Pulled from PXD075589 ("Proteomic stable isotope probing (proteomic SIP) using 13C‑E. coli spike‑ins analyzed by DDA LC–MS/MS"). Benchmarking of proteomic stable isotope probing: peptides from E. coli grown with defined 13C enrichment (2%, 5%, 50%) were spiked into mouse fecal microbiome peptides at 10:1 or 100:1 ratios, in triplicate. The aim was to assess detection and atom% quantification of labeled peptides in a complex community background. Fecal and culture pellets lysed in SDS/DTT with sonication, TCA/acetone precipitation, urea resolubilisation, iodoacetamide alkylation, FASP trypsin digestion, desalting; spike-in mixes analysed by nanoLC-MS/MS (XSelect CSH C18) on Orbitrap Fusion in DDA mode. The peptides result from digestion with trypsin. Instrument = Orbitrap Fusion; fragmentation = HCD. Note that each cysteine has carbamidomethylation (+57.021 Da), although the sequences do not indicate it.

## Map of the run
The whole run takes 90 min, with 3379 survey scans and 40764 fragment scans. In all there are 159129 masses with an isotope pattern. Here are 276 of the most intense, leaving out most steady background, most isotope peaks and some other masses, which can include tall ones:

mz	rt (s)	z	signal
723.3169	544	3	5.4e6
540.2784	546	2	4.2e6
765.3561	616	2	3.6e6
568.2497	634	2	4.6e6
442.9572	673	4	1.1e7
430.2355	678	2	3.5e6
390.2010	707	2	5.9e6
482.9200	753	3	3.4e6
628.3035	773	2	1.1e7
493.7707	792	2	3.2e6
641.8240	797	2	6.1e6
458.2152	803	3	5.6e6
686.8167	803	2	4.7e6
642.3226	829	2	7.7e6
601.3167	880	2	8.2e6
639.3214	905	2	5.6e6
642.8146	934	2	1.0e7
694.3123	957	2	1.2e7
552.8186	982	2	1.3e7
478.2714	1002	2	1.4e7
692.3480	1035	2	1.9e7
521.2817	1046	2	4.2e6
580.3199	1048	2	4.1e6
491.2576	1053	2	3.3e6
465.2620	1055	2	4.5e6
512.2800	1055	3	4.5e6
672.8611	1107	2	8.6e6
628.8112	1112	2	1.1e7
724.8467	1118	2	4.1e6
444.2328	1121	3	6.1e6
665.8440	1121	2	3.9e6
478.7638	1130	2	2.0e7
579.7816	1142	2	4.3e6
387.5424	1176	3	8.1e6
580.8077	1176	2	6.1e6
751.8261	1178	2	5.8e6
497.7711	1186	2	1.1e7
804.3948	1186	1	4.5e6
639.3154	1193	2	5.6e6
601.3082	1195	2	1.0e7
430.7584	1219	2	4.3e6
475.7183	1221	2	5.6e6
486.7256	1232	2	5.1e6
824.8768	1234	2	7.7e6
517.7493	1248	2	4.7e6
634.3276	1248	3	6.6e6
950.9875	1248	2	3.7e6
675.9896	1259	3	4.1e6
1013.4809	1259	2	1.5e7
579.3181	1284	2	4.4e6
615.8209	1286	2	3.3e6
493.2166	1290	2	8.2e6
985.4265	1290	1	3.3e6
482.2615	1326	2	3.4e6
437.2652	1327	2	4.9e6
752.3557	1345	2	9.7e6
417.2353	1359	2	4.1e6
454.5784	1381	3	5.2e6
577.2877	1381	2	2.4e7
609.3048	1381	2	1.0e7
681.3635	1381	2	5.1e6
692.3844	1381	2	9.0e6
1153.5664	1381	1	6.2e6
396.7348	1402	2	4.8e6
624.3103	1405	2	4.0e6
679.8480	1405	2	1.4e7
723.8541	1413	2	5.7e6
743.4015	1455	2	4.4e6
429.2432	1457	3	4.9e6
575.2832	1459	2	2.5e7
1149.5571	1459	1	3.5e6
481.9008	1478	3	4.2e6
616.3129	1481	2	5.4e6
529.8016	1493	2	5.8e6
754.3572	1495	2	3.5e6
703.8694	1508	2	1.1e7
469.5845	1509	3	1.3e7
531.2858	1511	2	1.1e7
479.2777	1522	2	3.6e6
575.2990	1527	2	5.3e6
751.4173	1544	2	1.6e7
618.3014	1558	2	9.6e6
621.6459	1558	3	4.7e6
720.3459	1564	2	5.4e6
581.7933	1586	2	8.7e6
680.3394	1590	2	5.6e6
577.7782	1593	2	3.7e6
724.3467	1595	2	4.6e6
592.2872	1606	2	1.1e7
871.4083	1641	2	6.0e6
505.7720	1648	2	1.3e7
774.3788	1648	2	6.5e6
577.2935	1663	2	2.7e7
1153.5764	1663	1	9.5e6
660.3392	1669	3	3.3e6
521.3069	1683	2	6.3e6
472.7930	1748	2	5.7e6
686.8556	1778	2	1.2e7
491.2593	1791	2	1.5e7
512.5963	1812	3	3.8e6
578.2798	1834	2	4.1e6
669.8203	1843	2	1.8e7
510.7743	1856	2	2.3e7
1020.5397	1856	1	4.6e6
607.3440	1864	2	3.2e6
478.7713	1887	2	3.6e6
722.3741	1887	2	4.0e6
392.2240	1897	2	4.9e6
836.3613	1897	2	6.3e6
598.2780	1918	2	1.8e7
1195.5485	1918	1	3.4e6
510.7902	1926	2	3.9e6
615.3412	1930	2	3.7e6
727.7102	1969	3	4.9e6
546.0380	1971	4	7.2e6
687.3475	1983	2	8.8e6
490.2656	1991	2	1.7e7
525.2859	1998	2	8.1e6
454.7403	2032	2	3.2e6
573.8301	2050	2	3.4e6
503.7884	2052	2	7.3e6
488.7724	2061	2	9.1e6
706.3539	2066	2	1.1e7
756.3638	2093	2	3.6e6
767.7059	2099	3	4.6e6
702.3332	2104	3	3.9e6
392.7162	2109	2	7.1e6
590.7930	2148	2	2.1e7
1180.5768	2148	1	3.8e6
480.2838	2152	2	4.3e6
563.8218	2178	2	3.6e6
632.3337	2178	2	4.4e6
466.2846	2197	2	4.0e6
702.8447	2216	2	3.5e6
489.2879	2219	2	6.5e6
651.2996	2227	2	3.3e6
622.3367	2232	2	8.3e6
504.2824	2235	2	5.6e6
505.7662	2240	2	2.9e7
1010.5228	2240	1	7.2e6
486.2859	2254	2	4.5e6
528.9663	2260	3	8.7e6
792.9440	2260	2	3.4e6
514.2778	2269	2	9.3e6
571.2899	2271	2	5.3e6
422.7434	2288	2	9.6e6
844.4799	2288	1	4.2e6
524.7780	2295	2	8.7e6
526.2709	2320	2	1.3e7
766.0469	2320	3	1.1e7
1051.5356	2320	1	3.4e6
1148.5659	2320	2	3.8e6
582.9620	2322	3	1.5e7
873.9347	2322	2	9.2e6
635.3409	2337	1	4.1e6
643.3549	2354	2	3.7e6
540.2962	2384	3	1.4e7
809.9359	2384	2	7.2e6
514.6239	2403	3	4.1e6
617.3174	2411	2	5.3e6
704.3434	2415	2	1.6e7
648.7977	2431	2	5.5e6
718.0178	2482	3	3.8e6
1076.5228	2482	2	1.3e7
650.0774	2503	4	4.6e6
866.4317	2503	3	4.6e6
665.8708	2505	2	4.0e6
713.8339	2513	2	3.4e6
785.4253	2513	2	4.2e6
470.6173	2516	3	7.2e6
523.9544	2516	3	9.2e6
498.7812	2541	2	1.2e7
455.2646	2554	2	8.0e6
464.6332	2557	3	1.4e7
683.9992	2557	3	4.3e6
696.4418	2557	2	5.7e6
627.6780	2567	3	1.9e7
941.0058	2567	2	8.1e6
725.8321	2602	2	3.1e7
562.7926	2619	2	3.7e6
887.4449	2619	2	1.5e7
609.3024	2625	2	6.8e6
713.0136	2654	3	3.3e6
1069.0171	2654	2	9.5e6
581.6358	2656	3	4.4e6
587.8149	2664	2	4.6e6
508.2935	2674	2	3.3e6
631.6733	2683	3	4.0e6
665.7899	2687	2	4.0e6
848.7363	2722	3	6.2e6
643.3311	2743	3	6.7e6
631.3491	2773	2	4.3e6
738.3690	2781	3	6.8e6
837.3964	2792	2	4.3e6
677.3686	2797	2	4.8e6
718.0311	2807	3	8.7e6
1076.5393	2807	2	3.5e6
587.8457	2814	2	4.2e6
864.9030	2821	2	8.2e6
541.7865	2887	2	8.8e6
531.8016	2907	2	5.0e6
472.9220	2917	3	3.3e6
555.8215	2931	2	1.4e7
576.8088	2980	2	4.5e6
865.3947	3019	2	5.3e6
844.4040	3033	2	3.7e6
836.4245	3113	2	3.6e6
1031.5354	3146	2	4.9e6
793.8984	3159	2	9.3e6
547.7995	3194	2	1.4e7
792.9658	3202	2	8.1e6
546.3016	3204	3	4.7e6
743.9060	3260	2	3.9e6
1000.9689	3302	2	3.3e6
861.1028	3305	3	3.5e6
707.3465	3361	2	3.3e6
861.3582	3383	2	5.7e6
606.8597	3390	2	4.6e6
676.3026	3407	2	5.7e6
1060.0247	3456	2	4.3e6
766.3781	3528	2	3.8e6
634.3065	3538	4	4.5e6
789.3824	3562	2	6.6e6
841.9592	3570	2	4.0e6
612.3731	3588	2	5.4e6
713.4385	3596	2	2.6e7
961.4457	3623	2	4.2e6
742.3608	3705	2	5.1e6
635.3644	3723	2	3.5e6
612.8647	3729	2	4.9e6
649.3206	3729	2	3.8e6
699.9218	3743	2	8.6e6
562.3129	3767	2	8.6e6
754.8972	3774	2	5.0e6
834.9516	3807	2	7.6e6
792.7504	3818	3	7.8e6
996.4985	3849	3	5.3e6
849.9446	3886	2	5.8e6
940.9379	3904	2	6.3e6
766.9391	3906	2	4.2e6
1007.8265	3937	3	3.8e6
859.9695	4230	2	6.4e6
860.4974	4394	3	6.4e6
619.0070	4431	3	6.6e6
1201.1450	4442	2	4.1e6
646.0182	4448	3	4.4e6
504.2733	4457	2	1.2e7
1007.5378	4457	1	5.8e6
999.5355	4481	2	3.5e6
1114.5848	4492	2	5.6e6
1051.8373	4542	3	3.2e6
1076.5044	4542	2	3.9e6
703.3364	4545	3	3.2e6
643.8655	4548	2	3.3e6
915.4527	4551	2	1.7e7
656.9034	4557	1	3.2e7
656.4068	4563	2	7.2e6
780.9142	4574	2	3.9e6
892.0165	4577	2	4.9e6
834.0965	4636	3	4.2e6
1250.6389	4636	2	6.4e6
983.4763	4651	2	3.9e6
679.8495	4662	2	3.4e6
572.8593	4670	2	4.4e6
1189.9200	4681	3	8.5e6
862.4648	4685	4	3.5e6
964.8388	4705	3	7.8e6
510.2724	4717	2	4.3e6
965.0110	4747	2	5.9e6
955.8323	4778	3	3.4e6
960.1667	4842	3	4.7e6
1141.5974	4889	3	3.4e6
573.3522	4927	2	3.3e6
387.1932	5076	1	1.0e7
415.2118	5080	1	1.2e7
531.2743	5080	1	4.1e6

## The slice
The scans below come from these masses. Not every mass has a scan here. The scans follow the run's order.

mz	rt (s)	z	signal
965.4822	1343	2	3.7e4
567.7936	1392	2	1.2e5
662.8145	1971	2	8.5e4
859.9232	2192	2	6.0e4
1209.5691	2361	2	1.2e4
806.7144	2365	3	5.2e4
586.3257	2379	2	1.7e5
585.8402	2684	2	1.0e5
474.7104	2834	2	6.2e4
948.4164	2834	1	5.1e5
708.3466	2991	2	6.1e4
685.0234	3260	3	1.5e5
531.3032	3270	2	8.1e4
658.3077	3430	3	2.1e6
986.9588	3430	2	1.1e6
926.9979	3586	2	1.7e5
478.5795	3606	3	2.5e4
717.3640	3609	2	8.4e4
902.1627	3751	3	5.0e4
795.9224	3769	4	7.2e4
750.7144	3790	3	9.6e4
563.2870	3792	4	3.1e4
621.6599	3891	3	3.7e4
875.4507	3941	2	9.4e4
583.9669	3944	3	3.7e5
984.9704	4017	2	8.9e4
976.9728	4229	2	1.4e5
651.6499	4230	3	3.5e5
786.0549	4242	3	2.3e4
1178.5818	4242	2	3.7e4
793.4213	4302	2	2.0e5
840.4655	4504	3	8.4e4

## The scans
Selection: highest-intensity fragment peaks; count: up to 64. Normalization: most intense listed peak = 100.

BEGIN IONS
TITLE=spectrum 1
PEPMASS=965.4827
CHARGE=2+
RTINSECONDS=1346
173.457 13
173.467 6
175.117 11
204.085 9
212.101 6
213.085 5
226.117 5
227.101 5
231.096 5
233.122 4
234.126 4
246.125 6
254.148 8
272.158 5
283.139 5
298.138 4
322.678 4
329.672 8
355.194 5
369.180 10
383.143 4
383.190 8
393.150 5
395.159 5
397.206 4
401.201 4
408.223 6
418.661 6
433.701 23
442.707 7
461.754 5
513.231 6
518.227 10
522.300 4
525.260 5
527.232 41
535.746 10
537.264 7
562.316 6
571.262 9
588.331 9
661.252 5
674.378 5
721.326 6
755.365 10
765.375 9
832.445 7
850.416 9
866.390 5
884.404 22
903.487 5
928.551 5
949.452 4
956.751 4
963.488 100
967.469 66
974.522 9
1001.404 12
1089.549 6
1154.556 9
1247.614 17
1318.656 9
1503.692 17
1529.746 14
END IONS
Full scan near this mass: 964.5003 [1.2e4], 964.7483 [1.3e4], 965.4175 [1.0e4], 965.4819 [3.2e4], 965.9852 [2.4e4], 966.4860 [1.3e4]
ID: GLTEPNAGTDAAGQQTTAVK [90%]
Fragment ions:
- 832.45: y8
- 903.49: y9
- 974.52: y10
- 1089.55: y11
- 1247.61: y13
- 1318.66: y14
- 1529.75: y16
- 765.38: y16^2
- 272.16: b3
- 401.20: b4
- 254.15: b3-18
- 383.19: b4-18

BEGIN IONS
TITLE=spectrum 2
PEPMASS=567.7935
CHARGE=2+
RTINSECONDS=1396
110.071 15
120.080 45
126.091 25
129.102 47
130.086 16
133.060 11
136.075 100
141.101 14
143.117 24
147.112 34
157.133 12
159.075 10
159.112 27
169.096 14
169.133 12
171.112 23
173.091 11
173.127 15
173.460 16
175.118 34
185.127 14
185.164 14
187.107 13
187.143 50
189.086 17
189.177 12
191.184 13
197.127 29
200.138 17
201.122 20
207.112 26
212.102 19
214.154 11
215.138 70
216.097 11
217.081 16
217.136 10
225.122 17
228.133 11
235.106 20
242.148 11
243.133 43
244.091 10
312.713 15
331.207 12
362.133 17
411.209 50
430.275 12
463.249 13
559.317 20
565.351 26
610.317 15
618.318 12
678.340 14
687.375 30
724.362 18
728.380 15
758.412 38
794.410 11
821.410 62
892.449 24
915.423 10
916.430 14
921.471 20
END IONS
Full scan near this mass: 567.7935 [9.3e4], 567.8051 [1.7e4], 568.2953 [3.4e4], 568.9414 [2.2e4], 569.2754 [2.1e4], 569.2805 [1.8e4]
ID: ELAPNFTQSK [99%]
Fragment ions:
- 147.11: y1
- 463.25: y4
- 610.32: y5
- 724.36: y6
- 821.41: y7
- 411.21: y7^2
- 892.45: y8
- 243.13: b2
- 129.10: y1-18
- 130.09: y1-17
- 225.12: b2-18
- 215.14: a2
- 120.08: immonium F

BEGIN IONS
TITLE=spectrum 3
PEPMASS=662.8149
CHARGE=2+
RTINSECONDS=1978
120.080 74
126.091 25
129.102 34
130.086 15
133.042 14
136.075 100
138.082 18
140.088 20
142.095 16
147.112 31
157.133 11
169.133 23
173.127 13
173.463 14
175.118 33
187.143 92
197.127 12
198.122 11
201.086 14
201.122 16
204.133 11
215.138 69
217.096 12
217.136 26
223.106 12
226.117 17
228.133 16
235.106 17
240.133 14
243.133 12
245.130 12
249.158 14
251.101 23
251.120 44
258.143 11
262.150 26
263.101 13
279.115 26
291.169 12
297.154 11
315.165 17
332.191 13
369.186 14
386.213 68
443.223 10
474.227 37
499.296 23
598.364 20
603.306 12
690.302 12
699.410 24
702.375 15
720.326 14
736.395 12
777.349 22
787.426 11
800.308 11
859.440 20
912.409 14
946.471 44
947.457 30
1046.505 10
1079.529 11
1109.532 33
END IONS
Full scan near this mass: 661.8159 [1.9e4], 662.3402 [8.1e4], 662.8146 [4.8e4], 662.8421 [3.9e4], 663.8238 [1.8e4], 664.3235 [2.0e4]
ID: MFVGTVTDPDSR [99%]
Fragment ions:
- 175.12: y1
- 262.15: y2
- 474.23: y4
- 690.30: y6
- 1046.51: y10
- 279.12: b2
- 251.12: a2
- 120.08: immonium F

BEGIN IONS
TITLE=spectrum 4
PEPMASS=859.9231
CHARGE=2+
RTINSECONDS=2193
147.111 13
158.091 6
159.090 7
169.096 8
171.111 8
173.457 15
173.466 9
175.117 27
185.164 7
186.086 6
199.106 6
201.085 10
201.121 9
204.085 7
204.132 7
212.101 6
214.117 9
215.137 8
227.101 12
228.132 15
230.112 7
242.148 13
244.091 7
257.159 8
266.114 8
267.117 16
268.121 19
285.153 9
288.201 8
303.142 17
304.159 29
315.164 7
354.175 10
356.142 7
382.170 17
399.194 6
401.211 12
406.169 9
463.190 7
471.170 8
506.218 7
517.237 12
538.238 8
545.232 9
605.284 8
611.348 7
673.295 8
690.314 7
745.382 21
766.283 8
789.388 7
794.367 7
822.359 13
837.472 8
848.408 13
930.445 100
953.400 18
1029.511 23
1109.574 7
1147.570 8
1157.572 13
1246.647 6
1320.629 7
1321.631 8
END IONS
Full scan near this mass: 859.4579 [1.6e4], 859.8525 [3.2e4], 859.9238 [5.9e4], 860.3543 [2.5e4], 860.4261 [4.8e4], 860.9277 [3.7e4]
ID: VGGANYQVPVEVSDER [99%]
Fragment ions:
- 175.12: y1
- 304.16: y2
- 506.22: y4
- 605.28: y5
- 930.45: y8
- 1029.51: y9
- 1157.57: y10
- 1320.63: y11
- 214.12: b3
- 285.15: b4
- 399.19: b5
- 690.31: b7
- 789.39: b8
- 158.09: y1-17
- 382.17: b5-17
- 545.23: b6-17
- 257.16: a4
- 186.09: int GGA
- 406.17: int NYQ
- 1321.63: y11 M+1

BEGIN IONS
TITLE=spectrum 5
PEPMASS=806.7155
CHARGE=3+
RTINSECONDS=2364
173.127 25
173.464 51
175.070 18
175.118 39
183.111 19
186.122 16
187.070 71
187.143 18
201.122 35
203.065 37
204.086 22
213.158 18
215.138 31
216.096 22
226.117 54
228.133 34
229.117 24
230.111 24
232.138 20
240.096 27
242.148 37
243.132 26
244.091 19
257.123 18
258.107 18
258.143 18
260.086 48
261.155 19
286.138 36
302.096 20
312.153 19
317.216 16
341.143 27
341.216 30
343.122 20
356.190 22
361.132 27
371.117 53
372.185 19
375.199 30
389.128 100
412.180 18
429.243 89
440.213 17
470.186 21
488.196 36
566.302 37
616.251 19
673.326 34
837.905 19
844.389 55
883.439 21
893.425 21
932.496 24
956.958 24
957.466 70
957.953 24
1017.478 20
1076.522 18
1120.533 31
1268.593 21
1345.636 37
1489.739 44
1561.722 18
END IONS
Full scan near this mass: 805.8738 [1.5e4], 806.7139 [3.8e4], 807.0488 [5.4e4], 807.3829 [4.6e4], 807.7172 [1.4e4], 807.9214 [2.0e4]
ID: SDGEVQQIDTPQYLYDHPANK [99%]
Fragment ions:
- 261.16: y2
- 429.24: y4
- 566.30: y5
- 844.39: y7
- 957.47: y8
- 1120.53: y9
- 1345.64: y11
- 673.33: y11^2
- 1561.72: y13
- 837.91: y14^2
- 203.07: b2
- 260.09: b3
- 389.13: b4
- 488.20: b5
- 616.25: b6
- 893.43: y15-17^2
- 956.96: y16-18^2
- 371.12: b4-18
- 470.19: b5-18
- 175.07: a2
- 361.13: a4
- 187.07: int GE
- 201.12: int EV-28
- 226.12: int PQ
- 228.13: int VQ
- 229.12: int EV
- 242.15: int QI
- 257.12: int QQ
- 286.14: int GEV
- 302.10: int DGE
- 356.19: int VQQ
- 440.21: int YLY

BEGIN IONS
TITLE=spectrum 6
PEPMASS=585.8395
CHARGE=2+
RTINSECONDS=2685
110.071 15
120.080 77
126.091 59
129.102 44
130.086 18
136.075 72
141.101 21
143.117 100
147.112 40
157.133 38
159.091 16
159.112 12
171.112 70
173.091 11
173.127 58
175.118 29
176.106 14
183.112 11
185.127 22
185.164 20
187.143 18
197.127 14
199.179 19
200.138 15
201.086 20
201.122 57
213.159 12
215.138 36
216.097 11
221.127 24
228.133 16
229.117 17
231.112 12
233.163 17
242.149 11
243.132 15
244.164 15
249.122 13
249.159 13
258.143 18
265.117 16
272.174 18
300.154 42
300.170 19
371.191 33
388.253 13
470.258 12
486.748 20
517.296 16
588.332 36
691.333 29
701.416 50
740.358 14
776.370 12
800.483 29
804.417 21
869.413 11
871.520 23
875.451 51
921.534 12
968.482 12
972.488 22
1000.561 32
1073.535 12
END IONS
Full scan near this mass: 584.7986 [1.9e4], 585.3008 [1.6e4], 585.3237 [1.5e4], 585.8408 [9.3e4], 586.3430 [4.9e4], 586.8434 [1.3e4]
ID: LADAVSLTVGPK [85%]
Fragment ions:
- 147.11: y1
- 244.16: y2
- 701.42: y7
- 800.48: y8
- 871.52: y9
- 185.13: b2
- 300.15: b3
- 371.19: b4
- 470.26: b5
- 129.10: y1-18
- 130.09: y1-17
- 157.13: a2

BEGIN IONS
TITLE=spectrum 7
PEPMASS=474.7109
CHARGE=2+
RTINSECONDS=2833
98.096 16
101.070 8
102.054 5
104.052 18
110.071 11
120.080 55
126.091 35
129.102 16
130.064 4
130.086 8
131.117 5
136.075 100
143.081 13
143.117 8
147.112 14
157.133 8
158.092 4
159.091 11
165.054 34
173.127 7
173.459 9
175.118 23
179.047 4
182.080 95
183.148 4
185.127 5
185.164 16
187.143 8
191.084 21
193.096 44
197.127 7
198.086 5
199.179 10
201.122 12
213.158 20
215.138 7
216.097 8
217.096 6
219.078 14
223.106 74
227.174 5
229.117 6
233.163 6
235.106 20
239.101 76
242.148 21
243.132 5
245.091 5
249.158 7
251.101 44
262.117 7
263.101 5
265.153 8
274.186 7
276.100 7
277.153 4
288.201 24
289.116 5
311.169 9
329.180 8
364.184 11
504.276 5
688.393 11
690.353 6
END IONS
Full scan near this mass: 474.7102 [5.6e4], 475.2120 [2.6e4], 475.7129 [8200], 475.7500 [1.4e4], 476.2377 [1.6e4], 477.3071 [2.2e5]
ID: SYLQSMGY [85%]
Fragment ions:
- 182.08: y1
- 239.10: y2
- 251.10: b2
- 364.18: b3
- 223.11: a2
- 276.10: int SMG
- 311.17: int LQS-18
- 329.18: int LQS
- 101.07: immonium Q
- 104.05: immonium M
- 136.08: immonium Y

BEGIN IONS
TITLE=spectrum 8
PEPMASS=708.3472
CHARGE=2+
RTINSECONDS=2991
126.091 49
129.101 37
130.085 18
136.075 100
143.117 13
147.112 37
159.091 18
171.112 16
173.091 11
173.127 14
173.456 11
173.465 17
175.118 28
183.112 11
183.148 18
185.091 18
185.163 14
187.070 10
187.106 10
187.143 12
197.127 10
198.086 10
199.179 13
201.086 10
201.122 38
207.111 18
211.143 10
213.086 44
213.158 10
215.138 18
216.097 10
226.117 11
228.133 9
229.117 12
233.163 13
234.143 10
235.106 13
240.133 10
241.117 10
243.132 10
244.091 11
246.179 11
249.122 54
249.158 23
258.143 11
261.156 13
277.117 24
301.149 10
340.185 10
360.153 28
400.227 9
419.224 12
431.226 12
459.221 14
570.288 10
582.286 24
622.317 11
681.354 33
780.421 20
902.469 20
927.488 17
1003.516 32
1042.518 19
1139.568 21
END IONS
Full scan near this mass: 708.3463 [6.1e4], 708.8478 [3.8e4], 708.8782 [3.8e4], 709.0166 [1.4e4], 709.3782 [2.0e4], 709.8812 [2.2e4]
ID: FEPDFVVYNASK [99%]
Fragment ions:
- 147.11: y1
- 234.14: y2
- 419.22: y4
- 582.29: y5
- 681.35: y6
- 780.42: y7
- 927.49: y8
- 1042.52: y9
- 1139.57: y10
- 570.29: y10^2
- 277.12: b2
- 129.10: y1-18
- 130.09: y1-17
- 249.12: a2
- 360.15: int PDF
- 459.22: int PDFV
- 136.08: immonium Y

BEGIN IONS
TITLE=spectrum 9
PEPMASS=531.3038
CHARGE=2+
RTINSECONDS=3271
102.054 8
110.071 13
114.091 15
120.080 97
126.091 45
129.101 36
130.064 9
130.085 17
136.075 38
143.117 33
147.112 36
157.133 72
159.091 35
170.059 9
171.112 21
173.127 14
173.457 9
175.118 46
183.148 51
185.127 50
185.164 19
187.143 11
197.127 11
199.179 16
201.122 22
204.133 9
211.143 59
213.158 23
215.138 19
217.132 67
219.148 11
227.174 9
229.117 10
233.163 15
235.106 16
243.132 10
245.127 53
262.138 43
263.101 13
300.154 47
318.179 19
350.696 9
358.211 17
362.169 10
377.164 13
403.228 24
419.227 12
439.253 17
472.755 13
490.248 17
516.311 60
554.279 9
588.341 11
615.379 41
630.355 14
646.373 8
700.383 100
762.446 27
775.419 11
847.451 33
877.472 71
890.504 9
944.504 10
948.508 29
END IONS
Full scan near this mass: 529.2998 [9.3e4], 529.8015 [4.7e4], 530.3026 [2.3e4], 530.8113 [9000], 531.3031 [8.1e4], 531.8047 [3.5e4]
ID: LADFVILDR [99%]
Fragment ions:
- 175.12: y1
- 403.23: y3
- 516.31: y4
- 615.38: y5
- 762.45: y6
- 877.47: y7
- 948.51: y8
- 185.13: b2
- 300.15: b3
- 157.13: a2
- 362.17: int DFV
- 120.08: immonium F

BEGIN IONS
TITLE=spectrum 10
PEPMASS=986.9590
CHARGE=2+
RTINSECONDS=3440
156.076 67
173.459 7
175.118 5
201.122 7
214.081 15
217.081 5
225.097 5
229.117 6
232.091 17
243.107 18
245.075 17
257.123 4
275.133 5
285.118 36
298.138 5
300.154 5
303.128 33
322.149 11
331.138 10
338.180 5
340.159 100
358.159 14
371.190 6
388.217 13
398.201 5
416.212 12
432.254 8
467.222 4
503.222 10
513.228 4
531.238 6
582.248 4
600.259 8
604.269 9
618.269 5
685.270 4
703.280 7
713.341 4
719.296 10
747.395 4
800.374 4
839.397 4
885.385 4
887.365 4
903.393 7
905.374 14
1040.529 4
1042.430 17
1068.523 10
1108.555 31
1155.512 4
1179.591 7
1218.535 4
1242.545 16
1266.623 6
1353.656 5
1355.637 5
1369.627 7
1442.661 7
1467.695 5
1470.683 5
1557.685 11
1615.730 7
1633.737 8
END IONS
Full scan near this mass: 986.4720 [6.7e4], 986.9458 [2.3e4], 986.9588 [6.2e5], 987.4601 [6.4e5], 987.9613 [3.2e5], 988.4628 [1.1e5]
ID: SGSAIDSISLHWDTYPSH [99%]
Fragment ions:
- 156.08: y1
- 243.11: y2
- 340.16: y3
- 503.22: y4
- 604.27: y5
- 719.30: y6
- 905.37: y7
- 1042.43: y8
- 1155.51: y9
- 1242.55: y10
- 1355.64: y11
- 1442.66: y12
- 1557.69: y13
- 232.09: b3
- 303.13: b4
- 416.21: b5
- 531.24: b6
- 618.27: b7
- 1068.52: b11
- 1369.63: b13
- 1470.68: b14
- 1633.74: b15
- 225.10: y2-18
- 322.15: y3-18
- 887.37: y7-18
- 214.08: b3-18
- 285.12: b4-18
- 398.20: b5-18
- 513.23: b6-18
- 600.26: b7-18
- 713.34: b8-18
- 800.37: b9-18
- 1615.73: b15-18
- 275.13: a4
- 388.22: a5
- 1040.53: a11
- 201.12: int SI
- 217.08: int DT
- 229.12: int ID
- 300.15: int AID
- 338.18: int SLH

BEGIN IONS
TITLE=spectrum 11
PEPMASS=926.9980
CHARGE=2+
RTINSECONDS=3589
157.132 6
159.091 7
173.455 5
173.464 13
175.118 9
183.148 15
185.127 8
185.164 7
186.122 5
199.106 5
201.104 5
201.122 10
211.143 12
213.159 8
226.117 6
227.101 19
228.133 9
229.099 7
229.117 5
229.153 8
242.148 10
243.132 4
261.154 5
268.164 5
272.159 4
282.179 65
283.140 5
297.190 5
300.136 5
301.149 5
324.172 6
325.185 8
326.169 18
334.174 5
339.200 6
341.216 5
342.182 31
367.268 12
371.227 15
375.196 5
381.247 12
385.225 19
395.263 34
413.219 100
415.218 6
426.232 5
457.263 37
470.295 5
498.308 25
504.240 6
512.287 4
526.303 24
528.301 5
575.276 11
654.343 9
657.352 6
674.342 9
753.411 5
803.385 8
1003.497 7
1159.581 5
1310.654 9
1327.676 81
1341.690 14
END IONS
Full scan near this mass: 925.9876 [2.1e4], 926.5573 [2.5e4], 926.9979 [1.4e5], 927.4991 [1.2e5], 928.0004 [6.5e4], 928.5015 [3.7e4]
ID: MPIAIPAGVTVEVAENNK [99%]
Fragment ions:
- 261.15: y2
- 375.20: y3
- 504.24: y4
- 575.28: y5
- 674.34: y6
- 803.39: y7
- 1003.50: y9
- 1159.58: y11
- 1327.68: y13
- 229.10: b2
- 342.18: b3
- 413.22: b4
- 526.30: b5
- 1310.65: y13-17
- 324.17: b3-18
- 201.10: a2
- 385.23: a4
- 498.31: a5
- 226.12: int PAG
- 228.13: int AGV
- 282.18: int PIA
- 325.19: int PAGV
- 339.20: int IPAG
- 395.26: int PIAI
- 426.23: int PAGVT

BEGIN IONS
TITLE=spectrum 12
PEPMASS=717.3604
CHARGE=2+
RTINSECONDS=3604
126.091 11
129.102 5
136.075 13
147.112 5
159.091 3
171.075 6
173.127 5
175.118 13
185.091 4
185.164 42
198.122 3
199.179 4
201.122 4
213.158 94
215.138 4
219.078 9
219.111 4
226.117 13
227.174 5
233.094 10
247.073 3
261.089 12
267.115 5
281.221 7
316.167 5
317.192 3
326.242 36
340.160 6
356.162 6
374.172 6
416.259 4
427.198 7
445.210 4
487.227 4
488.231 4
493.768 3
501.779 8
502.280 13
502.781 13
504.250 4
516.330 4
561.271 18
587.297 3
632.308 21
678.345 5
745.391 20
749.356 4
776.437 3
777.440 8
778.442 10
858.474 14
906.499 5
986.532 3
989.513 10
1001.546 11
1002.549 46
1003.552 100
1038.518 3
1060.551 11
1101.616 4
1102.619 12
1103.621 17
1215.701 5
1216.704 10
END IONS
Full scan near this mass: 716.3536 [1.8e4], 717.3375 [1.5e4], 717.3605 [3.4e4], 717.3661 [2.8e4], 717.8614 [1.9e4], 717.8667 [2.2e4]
ID: EMIAMLLAGGQGSR [90%]
Fragment ions:
- 175.12: y1
- 504.25: y5
- 561.27: y6
- 632.31: y7
- 745.39: y8
- 858.47: y9
- 989.51: y10
- 1060.55: y11
- 261.09: b2
- 374.17: b3
- 445.21: b4
- 487.23: y5-17
- 356.16: b3-18
- 427.20: b4-18
- 233.09: a2
- 316.17: int MIA

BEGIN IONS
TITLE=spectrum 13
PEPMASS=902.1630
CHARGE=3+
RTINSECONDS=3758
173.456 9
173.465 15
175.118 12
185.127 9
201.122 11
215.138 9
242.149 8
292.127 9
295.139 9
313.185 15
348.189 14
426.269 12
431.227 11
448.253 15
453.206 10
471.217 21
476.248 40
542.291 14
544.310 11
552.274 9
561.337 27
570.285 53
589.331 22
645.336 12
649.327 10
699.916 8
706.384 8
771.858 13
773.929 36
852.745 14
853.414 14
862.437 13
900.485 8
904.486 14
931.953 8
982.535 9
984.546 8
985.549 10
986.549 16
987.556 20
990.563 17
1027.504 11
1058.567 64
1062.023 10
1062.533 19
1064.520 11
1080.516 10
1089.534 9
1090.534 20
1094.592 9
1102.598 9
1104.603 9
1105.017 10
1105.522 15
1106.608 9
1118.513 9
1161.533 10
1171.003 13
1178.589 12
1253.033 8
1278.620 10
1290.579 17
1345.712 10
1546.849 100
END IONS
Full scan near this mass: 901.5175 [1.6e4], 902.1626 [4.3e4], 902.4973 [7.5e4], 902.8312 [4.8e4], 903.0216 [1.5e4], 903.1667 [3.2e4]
ID: ALYAGLPGSASAVPPIVLGHENSGVVTK [60%]
Fragment ions:
- 1027.50: y10
- 1546.85: y15
- 773.93: y15^2
- 1058.57: y22^2
- 185.13: b2
- 348.19: b3
- 476.25: b5
- 589.33: b6
- 215.14: y4-17^2
- 448.25: a5
- 561.34: a6
- 242.15: int AGL
- 292.13: int YAG
- 471.22: int PGSASA

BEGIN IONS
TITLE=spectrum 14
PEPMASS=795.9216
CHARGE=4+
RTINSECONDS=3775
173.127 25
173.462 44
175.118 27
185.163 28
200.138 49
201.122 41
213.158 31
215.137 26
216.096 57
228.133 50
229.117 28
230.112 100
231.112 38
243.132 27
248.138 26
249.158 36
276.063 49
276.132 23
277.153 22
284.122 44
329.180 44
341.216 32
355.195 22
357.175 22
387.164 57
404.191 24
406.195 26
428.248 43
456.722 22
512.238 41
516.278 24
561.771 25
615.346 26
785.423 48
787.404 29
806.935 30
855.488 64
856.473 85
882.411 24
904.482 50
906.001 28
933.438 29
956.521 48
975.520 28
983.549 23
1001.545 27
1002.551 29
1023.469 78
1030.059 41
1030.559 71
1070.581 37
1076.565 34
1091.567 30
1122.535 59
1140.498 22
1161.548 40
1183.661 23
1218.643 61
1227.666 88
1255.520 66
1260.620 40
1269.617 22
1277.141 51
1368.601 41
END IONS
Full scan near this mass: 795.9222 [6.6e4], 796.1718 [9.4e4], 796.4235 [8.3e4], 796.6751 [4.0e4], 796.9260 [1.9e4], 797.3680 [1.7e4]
ID: no peptide assigned

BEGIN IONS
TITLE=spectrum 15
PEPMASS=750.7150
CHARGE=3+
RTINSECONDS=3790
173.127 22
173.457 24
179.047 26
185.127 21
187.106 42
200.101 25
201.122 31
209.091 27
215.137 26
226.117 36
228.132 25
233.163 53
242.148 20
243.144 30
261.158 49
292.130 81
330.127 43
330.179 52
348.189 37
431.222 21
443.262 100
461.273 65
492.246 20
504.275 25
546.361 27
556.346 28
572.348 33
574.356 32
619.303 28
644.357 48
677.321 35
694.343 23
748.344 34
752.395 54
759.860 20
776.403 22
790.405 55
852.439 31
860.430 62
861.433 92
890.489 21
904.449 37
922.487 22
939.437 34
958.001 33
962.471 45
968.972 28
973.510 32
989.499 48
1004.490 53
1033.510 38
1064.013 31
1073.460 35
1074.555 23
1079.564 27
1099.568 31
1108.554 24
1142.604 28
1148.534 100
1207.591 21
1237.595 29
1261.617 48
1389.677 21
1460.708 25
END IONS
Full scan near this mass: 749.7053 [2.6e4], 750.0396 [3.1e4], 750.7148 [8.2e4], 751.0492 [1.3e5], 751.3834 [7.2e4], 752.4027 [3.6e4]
ID: NKAESFIAQIDATLEDNKDK [99%]
Fragment ions:
- 504.28: y4
- 619.30: y5
- 748.34: y6
- 962.47: y8
- 1033.51: y9
- 1148.53: y10
- 1261.62: y11
- 1460.71: y13
- 904.45: y16^2
- 968.97: y17^2
- 1004.49: y18^2
- 243.14: b2
- 677.32: b6
- 790.41: b7
- 861.43: b8
- 431.22: b8^2
- 989.50: b9
- 187.11: y3-17^2
- 226.12: b2-17
- 330.18: int SFI-18
- 348.19: int SFI

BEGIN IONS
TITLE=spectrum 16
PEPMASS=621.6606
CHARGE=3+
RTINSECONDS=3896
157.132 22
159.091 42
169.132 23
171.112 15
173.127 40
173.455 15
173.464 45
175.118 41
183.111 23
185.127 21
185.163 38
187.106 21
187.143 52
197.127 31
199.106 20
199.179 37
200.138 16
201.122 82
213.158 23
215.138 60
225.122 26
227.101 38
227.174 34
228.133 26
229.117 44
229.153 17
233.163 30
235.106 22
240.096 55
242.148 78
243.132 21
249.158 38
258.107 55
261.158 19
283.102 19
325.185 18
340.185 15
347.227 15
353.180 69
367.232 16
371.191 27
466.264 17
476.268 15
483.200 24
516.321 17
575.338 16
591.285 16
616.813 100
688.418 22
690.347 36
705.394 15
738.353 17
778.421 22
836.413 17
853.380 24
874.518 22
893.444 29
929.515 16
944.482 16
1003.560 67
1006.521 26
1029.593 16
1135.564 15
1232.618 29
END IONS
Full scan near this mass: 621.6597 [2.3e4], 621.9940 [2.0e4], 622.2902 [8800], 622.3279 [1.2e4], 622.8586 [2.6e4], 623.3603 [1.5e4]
ID: EQIIFPEIDFDKVNR [99%]
Fragment ions:
- 175.12: y1
- 516.32: y4
- 778.42: y6
- 893.44: y7
- 1006.52: y8
- 1135.56: y9
- 616.81: y10^2
- 690.35: y11^2
- 258.11: b2
- 371.19: b3
- 1232.62: b10
- 240.10: b2-18
- 353.18: b3-18
- 466.26: b4-18
- 836.41: b14-17^2
- 340.19: int PEI

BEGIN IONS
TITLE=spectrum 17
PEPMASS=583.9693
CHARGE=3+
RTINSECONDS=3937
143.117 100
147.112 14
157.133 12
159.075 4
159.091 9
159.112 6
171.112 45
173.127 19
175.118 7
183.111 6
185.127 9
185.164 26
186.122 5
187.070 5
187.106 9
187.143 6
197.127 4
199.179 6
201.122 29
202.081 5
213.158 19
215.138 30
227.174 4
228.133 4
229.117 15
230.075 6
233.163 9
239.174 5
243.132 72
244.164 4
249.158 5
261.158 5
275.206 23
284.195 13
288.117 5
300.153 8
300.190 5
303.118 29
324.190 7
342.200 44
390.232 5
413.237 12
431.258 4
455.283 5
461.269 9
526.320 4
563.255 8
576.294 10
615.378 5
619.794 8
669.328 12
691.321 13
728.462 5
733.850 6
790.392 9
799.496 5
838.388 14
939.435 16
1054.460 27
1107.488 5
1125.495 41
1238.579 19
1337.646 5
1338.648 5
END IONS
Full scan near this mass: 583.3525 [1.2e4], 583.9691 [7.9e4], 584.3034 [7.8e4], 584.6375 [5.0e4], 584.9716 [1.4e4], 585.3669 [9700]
ID: AVLEVLADTFDDADKK [99%]
Fragment ions:
- 147.11: y1
- 275.21: y2
- 390.23: y3
- 461.27: y4
- 576.29: y5
- 691.32: y6
- 838.39: y7
- 939.44: y8
- 1054.46: y9
- 1125.50: y10
- 563.26: y10^2
- 1238.58: y11
- 619.79: y11^2
- 1337.65: y12
- 669.33: y12^2
- 733.85: y13^2
- 790.39: y14^2
- 171.11: b2
- 284.20: b3
- 413.24: b4
- 187.11: y3-17^2
- 1107.49: y10-18
- 143.12: a2
- 157.13: int LA-28
- 159.08: int AD-28
- 185.13: int LA
- 185.16: int VL-28
- 187.07: int AD
- 201.12: int EV-28
- 213.16: int VL
- 215.14: int LE-28
- 229.12: int EV
- 243.13: int LE
- 288.12: int ADT
- 300.15: int LAD
- 324.19: int VLE-18
- 342.20: int VLE
- 455.28: int LEVL
- 1338.65: y12 M+1

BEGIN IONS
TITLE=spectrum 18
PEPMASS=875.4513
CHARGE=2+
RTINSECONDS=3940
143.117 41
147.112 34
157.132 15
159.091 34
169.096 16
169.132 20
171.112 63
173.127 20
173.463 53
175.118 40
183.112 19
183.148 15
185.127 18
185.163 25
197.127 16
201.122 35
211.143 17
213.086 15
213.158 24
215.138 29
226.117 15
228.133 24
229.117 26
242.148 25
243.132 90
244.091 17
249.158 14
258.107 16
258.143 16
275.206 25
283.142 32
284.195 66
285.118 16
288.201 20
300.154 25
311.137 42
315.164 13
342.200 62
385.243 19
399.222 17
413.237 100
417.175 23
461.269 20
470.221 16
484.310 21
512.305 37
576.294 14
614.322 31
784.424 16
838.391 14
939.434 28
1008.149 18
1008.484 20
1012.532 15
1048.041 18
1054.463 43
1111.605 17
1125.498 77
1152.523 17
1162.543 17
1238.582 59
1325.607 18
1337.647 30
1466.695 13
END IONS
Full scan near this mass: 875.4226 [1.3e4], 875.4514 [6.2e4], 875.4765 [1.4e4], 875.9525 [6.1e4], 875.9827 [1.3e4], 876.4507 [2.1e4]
The same neutral mass as scan 17, at another charge and at about the same time. Shared peaks include that scan's y4, y5, y7, y8, y9, y10, y11 and y12.
ID: AVLEVLADTFDDADKK [99%]
Fragment ions:
- 147.11: y1
- 275.21: y2
- 461.27: y4
- 576.29: y5
- 838.39: y7
- 939.43: y8
- 470.22: y8^2
- 1054.46: y9
- 1125.50: y10
- 1238.58: y11
- 1337.65: y12
- 1466.70: y13
- 171.11: b2
- 284.20: b3
- 413.24: b4
- 512.31: b5
- 143.12: a2
- 385.24: a4
- 484.31: a5
- 300.15: int LAD
- 315.16: int ADK
- 342.20: int VLE
- 399.22: int VLAD

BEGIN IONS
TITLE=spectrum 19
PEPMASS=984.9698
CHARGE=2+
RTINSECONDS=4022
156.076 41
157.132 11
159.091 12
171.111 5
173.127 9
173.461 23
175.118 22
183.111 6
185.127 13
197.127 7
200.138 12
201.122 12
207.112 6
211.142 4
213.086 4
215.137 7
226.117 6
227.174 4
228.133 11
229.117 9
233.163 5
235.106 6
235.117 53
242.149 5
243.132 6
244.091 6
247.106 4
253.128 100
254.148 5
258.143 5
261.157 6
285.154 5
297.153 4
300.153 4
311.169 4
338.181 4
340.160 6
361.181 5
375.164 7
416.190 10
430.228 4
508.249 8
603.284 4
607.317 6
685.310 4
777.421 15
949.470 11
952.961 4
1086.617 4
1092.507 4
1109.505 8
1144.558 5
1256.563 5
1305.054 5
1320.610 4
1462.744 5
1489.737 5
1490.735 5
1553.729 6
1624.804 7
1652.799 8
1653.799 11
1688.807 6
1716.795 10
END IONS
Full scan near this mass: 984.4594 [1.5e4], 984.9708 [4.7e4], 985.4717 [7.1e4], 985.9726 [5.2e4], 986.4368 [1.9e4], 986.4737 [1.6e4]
ID: DRDIAM[+15.9949]VFQNYALYPH [70%]
Fragment ions:
- 156.08: y1
- 253.13: y2
- 416.19: y3
- 1092.51: b9
- 685.31: b11^2
- 1553.73: b13
- 1716.80: b14
- 235.12: y2-18
- 1489.74: b13-64
- 1652.80: b14-64
- 1688.81: a14
- 952.96: parent-64^2
- 300.15: int DIA
- 1490.74: b13-64 M+1
- 1653.80: b14-64 M+1

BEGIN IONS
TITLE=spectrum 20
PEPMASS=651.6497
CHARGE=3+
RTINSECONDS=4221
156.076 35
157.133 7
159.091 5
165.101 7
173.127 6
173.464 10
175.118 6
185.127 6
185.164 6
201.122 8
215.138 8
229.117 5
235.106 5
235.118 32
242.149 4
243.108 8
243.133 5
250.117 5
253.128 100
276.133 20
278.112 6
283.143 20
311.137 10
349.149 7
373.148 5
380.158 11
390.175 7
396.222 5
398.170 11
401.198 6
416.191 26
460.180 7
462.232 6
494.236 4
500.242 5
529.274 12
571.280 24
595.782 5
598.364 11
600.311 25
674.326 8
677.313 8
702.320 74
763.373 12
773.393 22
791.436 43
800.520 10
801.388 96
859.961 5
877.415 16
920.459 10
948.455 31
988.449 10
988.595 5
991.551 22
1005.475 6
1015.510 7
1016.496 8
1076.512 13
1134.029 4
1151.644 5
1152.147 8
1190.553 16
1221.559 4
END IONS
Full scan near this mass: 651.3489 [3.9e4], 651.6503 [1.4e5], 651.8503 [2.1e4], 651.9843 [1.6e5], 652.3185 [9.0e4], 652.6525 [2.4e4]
ID: DRDIAMVFQNYALYPH [99%]
Fragment ions:
- 156.08: y1
- 253.13: y2
- 416.19: y3
- 529.27: y4
- 600.31: y5
- 763.37: y6
- 877.42: y7
- 1005.48: y8
- 500.24: b4
- 571.28: b5
- 702.32: b6
- 801.39: b7
- 401.20: b7^2
- 948.46: b8
- 1076.51: b9
- 1190.55: b10
- 595.78: b10^2
- 677.31: b11^2
- 235.12: y2-18
- 988.45: y8-17
- 674.33: a6
- 773.39: a7
- 920.46: a8
- 157.13: int IA-28
- 185.13: int IA
- 201.12: int DI-28
- 229.12: int DI
- 235.11: int YA
- 243.11: int QN
- 250.12: int NY-28
- 276.13: int FQ
- 278.11: int NY
- 349.15: int NYA
- 390.18: int FQN
- 462.23: int NYAL

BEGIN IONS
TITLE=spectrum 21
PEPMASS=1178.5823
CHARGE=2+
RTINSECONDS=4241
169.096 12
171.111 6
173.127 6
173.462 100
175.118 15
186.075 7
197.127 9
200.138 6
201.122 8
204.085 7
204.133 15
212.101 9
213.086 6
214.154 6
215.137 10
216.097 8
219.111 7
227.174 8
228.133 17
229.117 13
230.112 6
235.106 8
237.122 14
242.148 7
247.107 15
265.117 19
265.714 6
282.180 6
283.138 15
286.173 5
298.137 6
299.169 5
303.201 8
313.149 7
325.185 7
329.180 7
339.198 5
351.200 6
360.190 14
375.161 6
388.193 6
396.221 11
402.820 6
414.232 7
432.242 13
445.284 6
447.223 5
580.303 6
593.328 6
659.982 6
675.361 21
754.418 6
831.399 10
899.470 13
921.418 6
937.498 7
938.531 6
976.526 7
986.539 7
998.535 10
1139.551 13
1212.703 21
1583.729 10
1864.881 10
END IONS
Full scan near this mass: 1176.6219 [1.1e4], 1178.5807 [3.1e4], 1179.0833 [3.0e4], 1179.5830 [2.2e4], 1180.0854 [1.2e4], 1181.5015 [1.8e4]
ID: YTINPAICNGISDYVGSVEVGK [90%]
Fragment ions:
- 204.13: y2
- 303.20: y3
- 432.24: y4
- 675.36: y7
- 937.50: y9
- 1139.55: y11
- 1583.73: y15
- 265.12: b2
- 286.17: y3-17
- 414.23: y4-18
- 247.11: b2-18
- 360.19: b3-18
- 237.12: a2
- 282.18: int PAI
- 283.14: int NPA
- 325.19: int INP
- 329.18: int TIN
- 396.22: int INPA

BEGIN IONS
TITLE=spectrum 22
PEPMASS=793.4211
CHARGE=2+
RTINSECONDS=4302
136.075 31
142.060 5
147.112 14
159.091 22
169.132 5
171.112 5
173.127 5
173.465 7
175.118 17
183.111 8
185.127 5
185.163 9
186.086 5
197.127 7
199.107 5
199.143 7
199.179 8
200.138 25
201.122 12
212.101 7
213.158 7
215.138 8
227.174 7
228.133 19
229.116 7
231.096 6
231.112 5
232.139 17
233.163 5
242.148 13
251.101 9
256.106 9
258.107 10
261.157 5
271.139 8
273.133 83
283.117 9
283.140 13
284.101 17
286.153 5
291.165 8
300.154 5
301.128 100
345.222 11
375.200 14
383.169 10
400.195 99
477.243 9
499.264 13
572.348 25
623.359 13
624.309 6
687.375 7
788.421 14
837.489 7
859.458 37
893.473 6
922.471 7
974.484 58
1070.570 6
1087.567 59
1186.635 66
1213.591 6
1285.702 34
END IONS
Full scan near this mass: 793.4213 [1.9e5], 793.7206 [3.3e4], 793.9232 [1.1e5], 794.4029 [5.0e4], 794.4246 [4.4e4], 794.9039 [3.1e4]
ID: none found

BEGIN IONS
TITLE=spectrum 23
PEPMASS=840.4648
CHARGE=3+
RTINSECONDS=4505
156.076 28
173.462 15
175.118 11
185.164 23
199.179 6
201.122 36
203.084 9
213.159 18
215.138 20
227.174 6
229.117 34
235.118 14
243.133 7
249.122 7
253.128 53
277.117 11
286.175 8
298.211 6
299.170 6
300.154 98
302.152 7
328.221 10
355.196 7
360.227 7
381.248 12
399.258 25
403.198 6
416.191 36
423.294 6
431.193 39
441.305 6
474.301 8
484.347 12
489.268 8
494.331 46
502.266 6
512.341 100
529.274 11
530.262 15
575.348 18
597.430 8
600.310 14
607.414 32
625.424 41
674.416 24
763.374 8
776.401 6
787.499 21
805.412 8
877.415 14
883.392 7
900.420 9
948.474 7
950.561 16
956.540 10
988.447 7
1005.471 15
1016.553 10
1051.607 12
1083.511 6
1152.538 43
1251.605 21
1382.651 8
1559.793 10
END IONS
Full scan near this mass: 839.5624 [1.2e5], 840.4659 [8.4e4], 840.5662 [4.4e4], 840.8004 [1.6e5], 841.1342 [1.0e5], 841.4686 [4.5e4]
ID: LVFEPLKEPGEGATTYLVTSVLR [99%]
Fragment ions:
- 175.12: y1
- 474.30: y4
- 575.35: y5
- 674.42: y6
- 787.50: y7
- 950.56: y8
- 1051.61: y9
- 213.16: b2
- 360.23: b3
- 489.27: b4
- 956.54: b8
- 776.40: b15-18^2
- 185.16: a2

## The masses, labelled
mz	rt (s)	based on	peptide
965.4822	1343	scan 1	GLTEPNAGTDAAGQQTTAVK
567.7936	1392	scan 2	ELAPNFTQSK
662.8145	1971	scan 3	MFVGTVTDPDSR
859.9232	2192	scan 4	VGGANYQVPVEVSDER
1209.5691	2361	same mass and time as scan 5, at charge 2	SDGEVQQIDTPQYLYDHPANK
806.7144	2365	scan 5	SDGEVQQIDTPQYLYDHPANK
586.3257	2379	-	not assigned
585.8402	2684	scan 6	LADAVSLTVGPK
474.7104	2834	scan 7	SYLQSMGY
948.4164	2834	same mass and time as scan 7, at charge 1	SYLQSMGY
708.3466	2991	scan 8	FEPDFVVYNASK
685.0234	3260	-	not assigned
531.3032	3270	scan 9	LADFVILDR
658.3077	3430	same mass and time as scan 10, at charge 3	SGSAIDSISLHWDTYPSH
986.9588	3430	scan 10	SGSAIDSISLHWDTYPSH
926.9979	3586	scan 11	MPIAIPAGVTVEVAENNK
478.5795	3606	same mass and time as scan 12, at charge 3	EMIAMLLAGGQGSR
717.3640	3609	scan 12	EMIAMLLAGGQGSR
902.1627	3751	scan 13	ALYAGLPGSASAVPPIVLGHENSGVVTK (uncertain)
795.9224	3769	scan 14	not assigned
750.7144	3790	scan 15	NKAESFIAQIDATLEDNKDK
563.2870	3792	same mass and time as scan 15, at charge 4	NKAESFIAQIDATLEDNKDK
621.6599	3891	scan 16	EQIIFPEIDFDKVNR
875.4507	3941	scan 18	AVLEVLADTFDDADKK
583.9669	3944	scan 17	AVLEVLADTFDDADKK
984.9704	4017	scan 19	DRDIAM[+15.9949]VFQNYALYPH (uncertain)
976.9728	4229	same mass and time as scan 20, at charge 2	DRDIAMVFQNYALYPH
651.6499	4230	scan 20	DRDIAMVFQNYALYPH
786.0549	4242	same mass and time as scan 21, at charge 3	YTINPAICNGISDYVGSVEVGK
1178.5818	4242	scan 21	YTINPAICNGISDYVGSVEVGK
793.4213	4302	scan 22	not assigned
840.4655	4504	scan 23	LVFEPLKEPGEGATTYLVTSVLR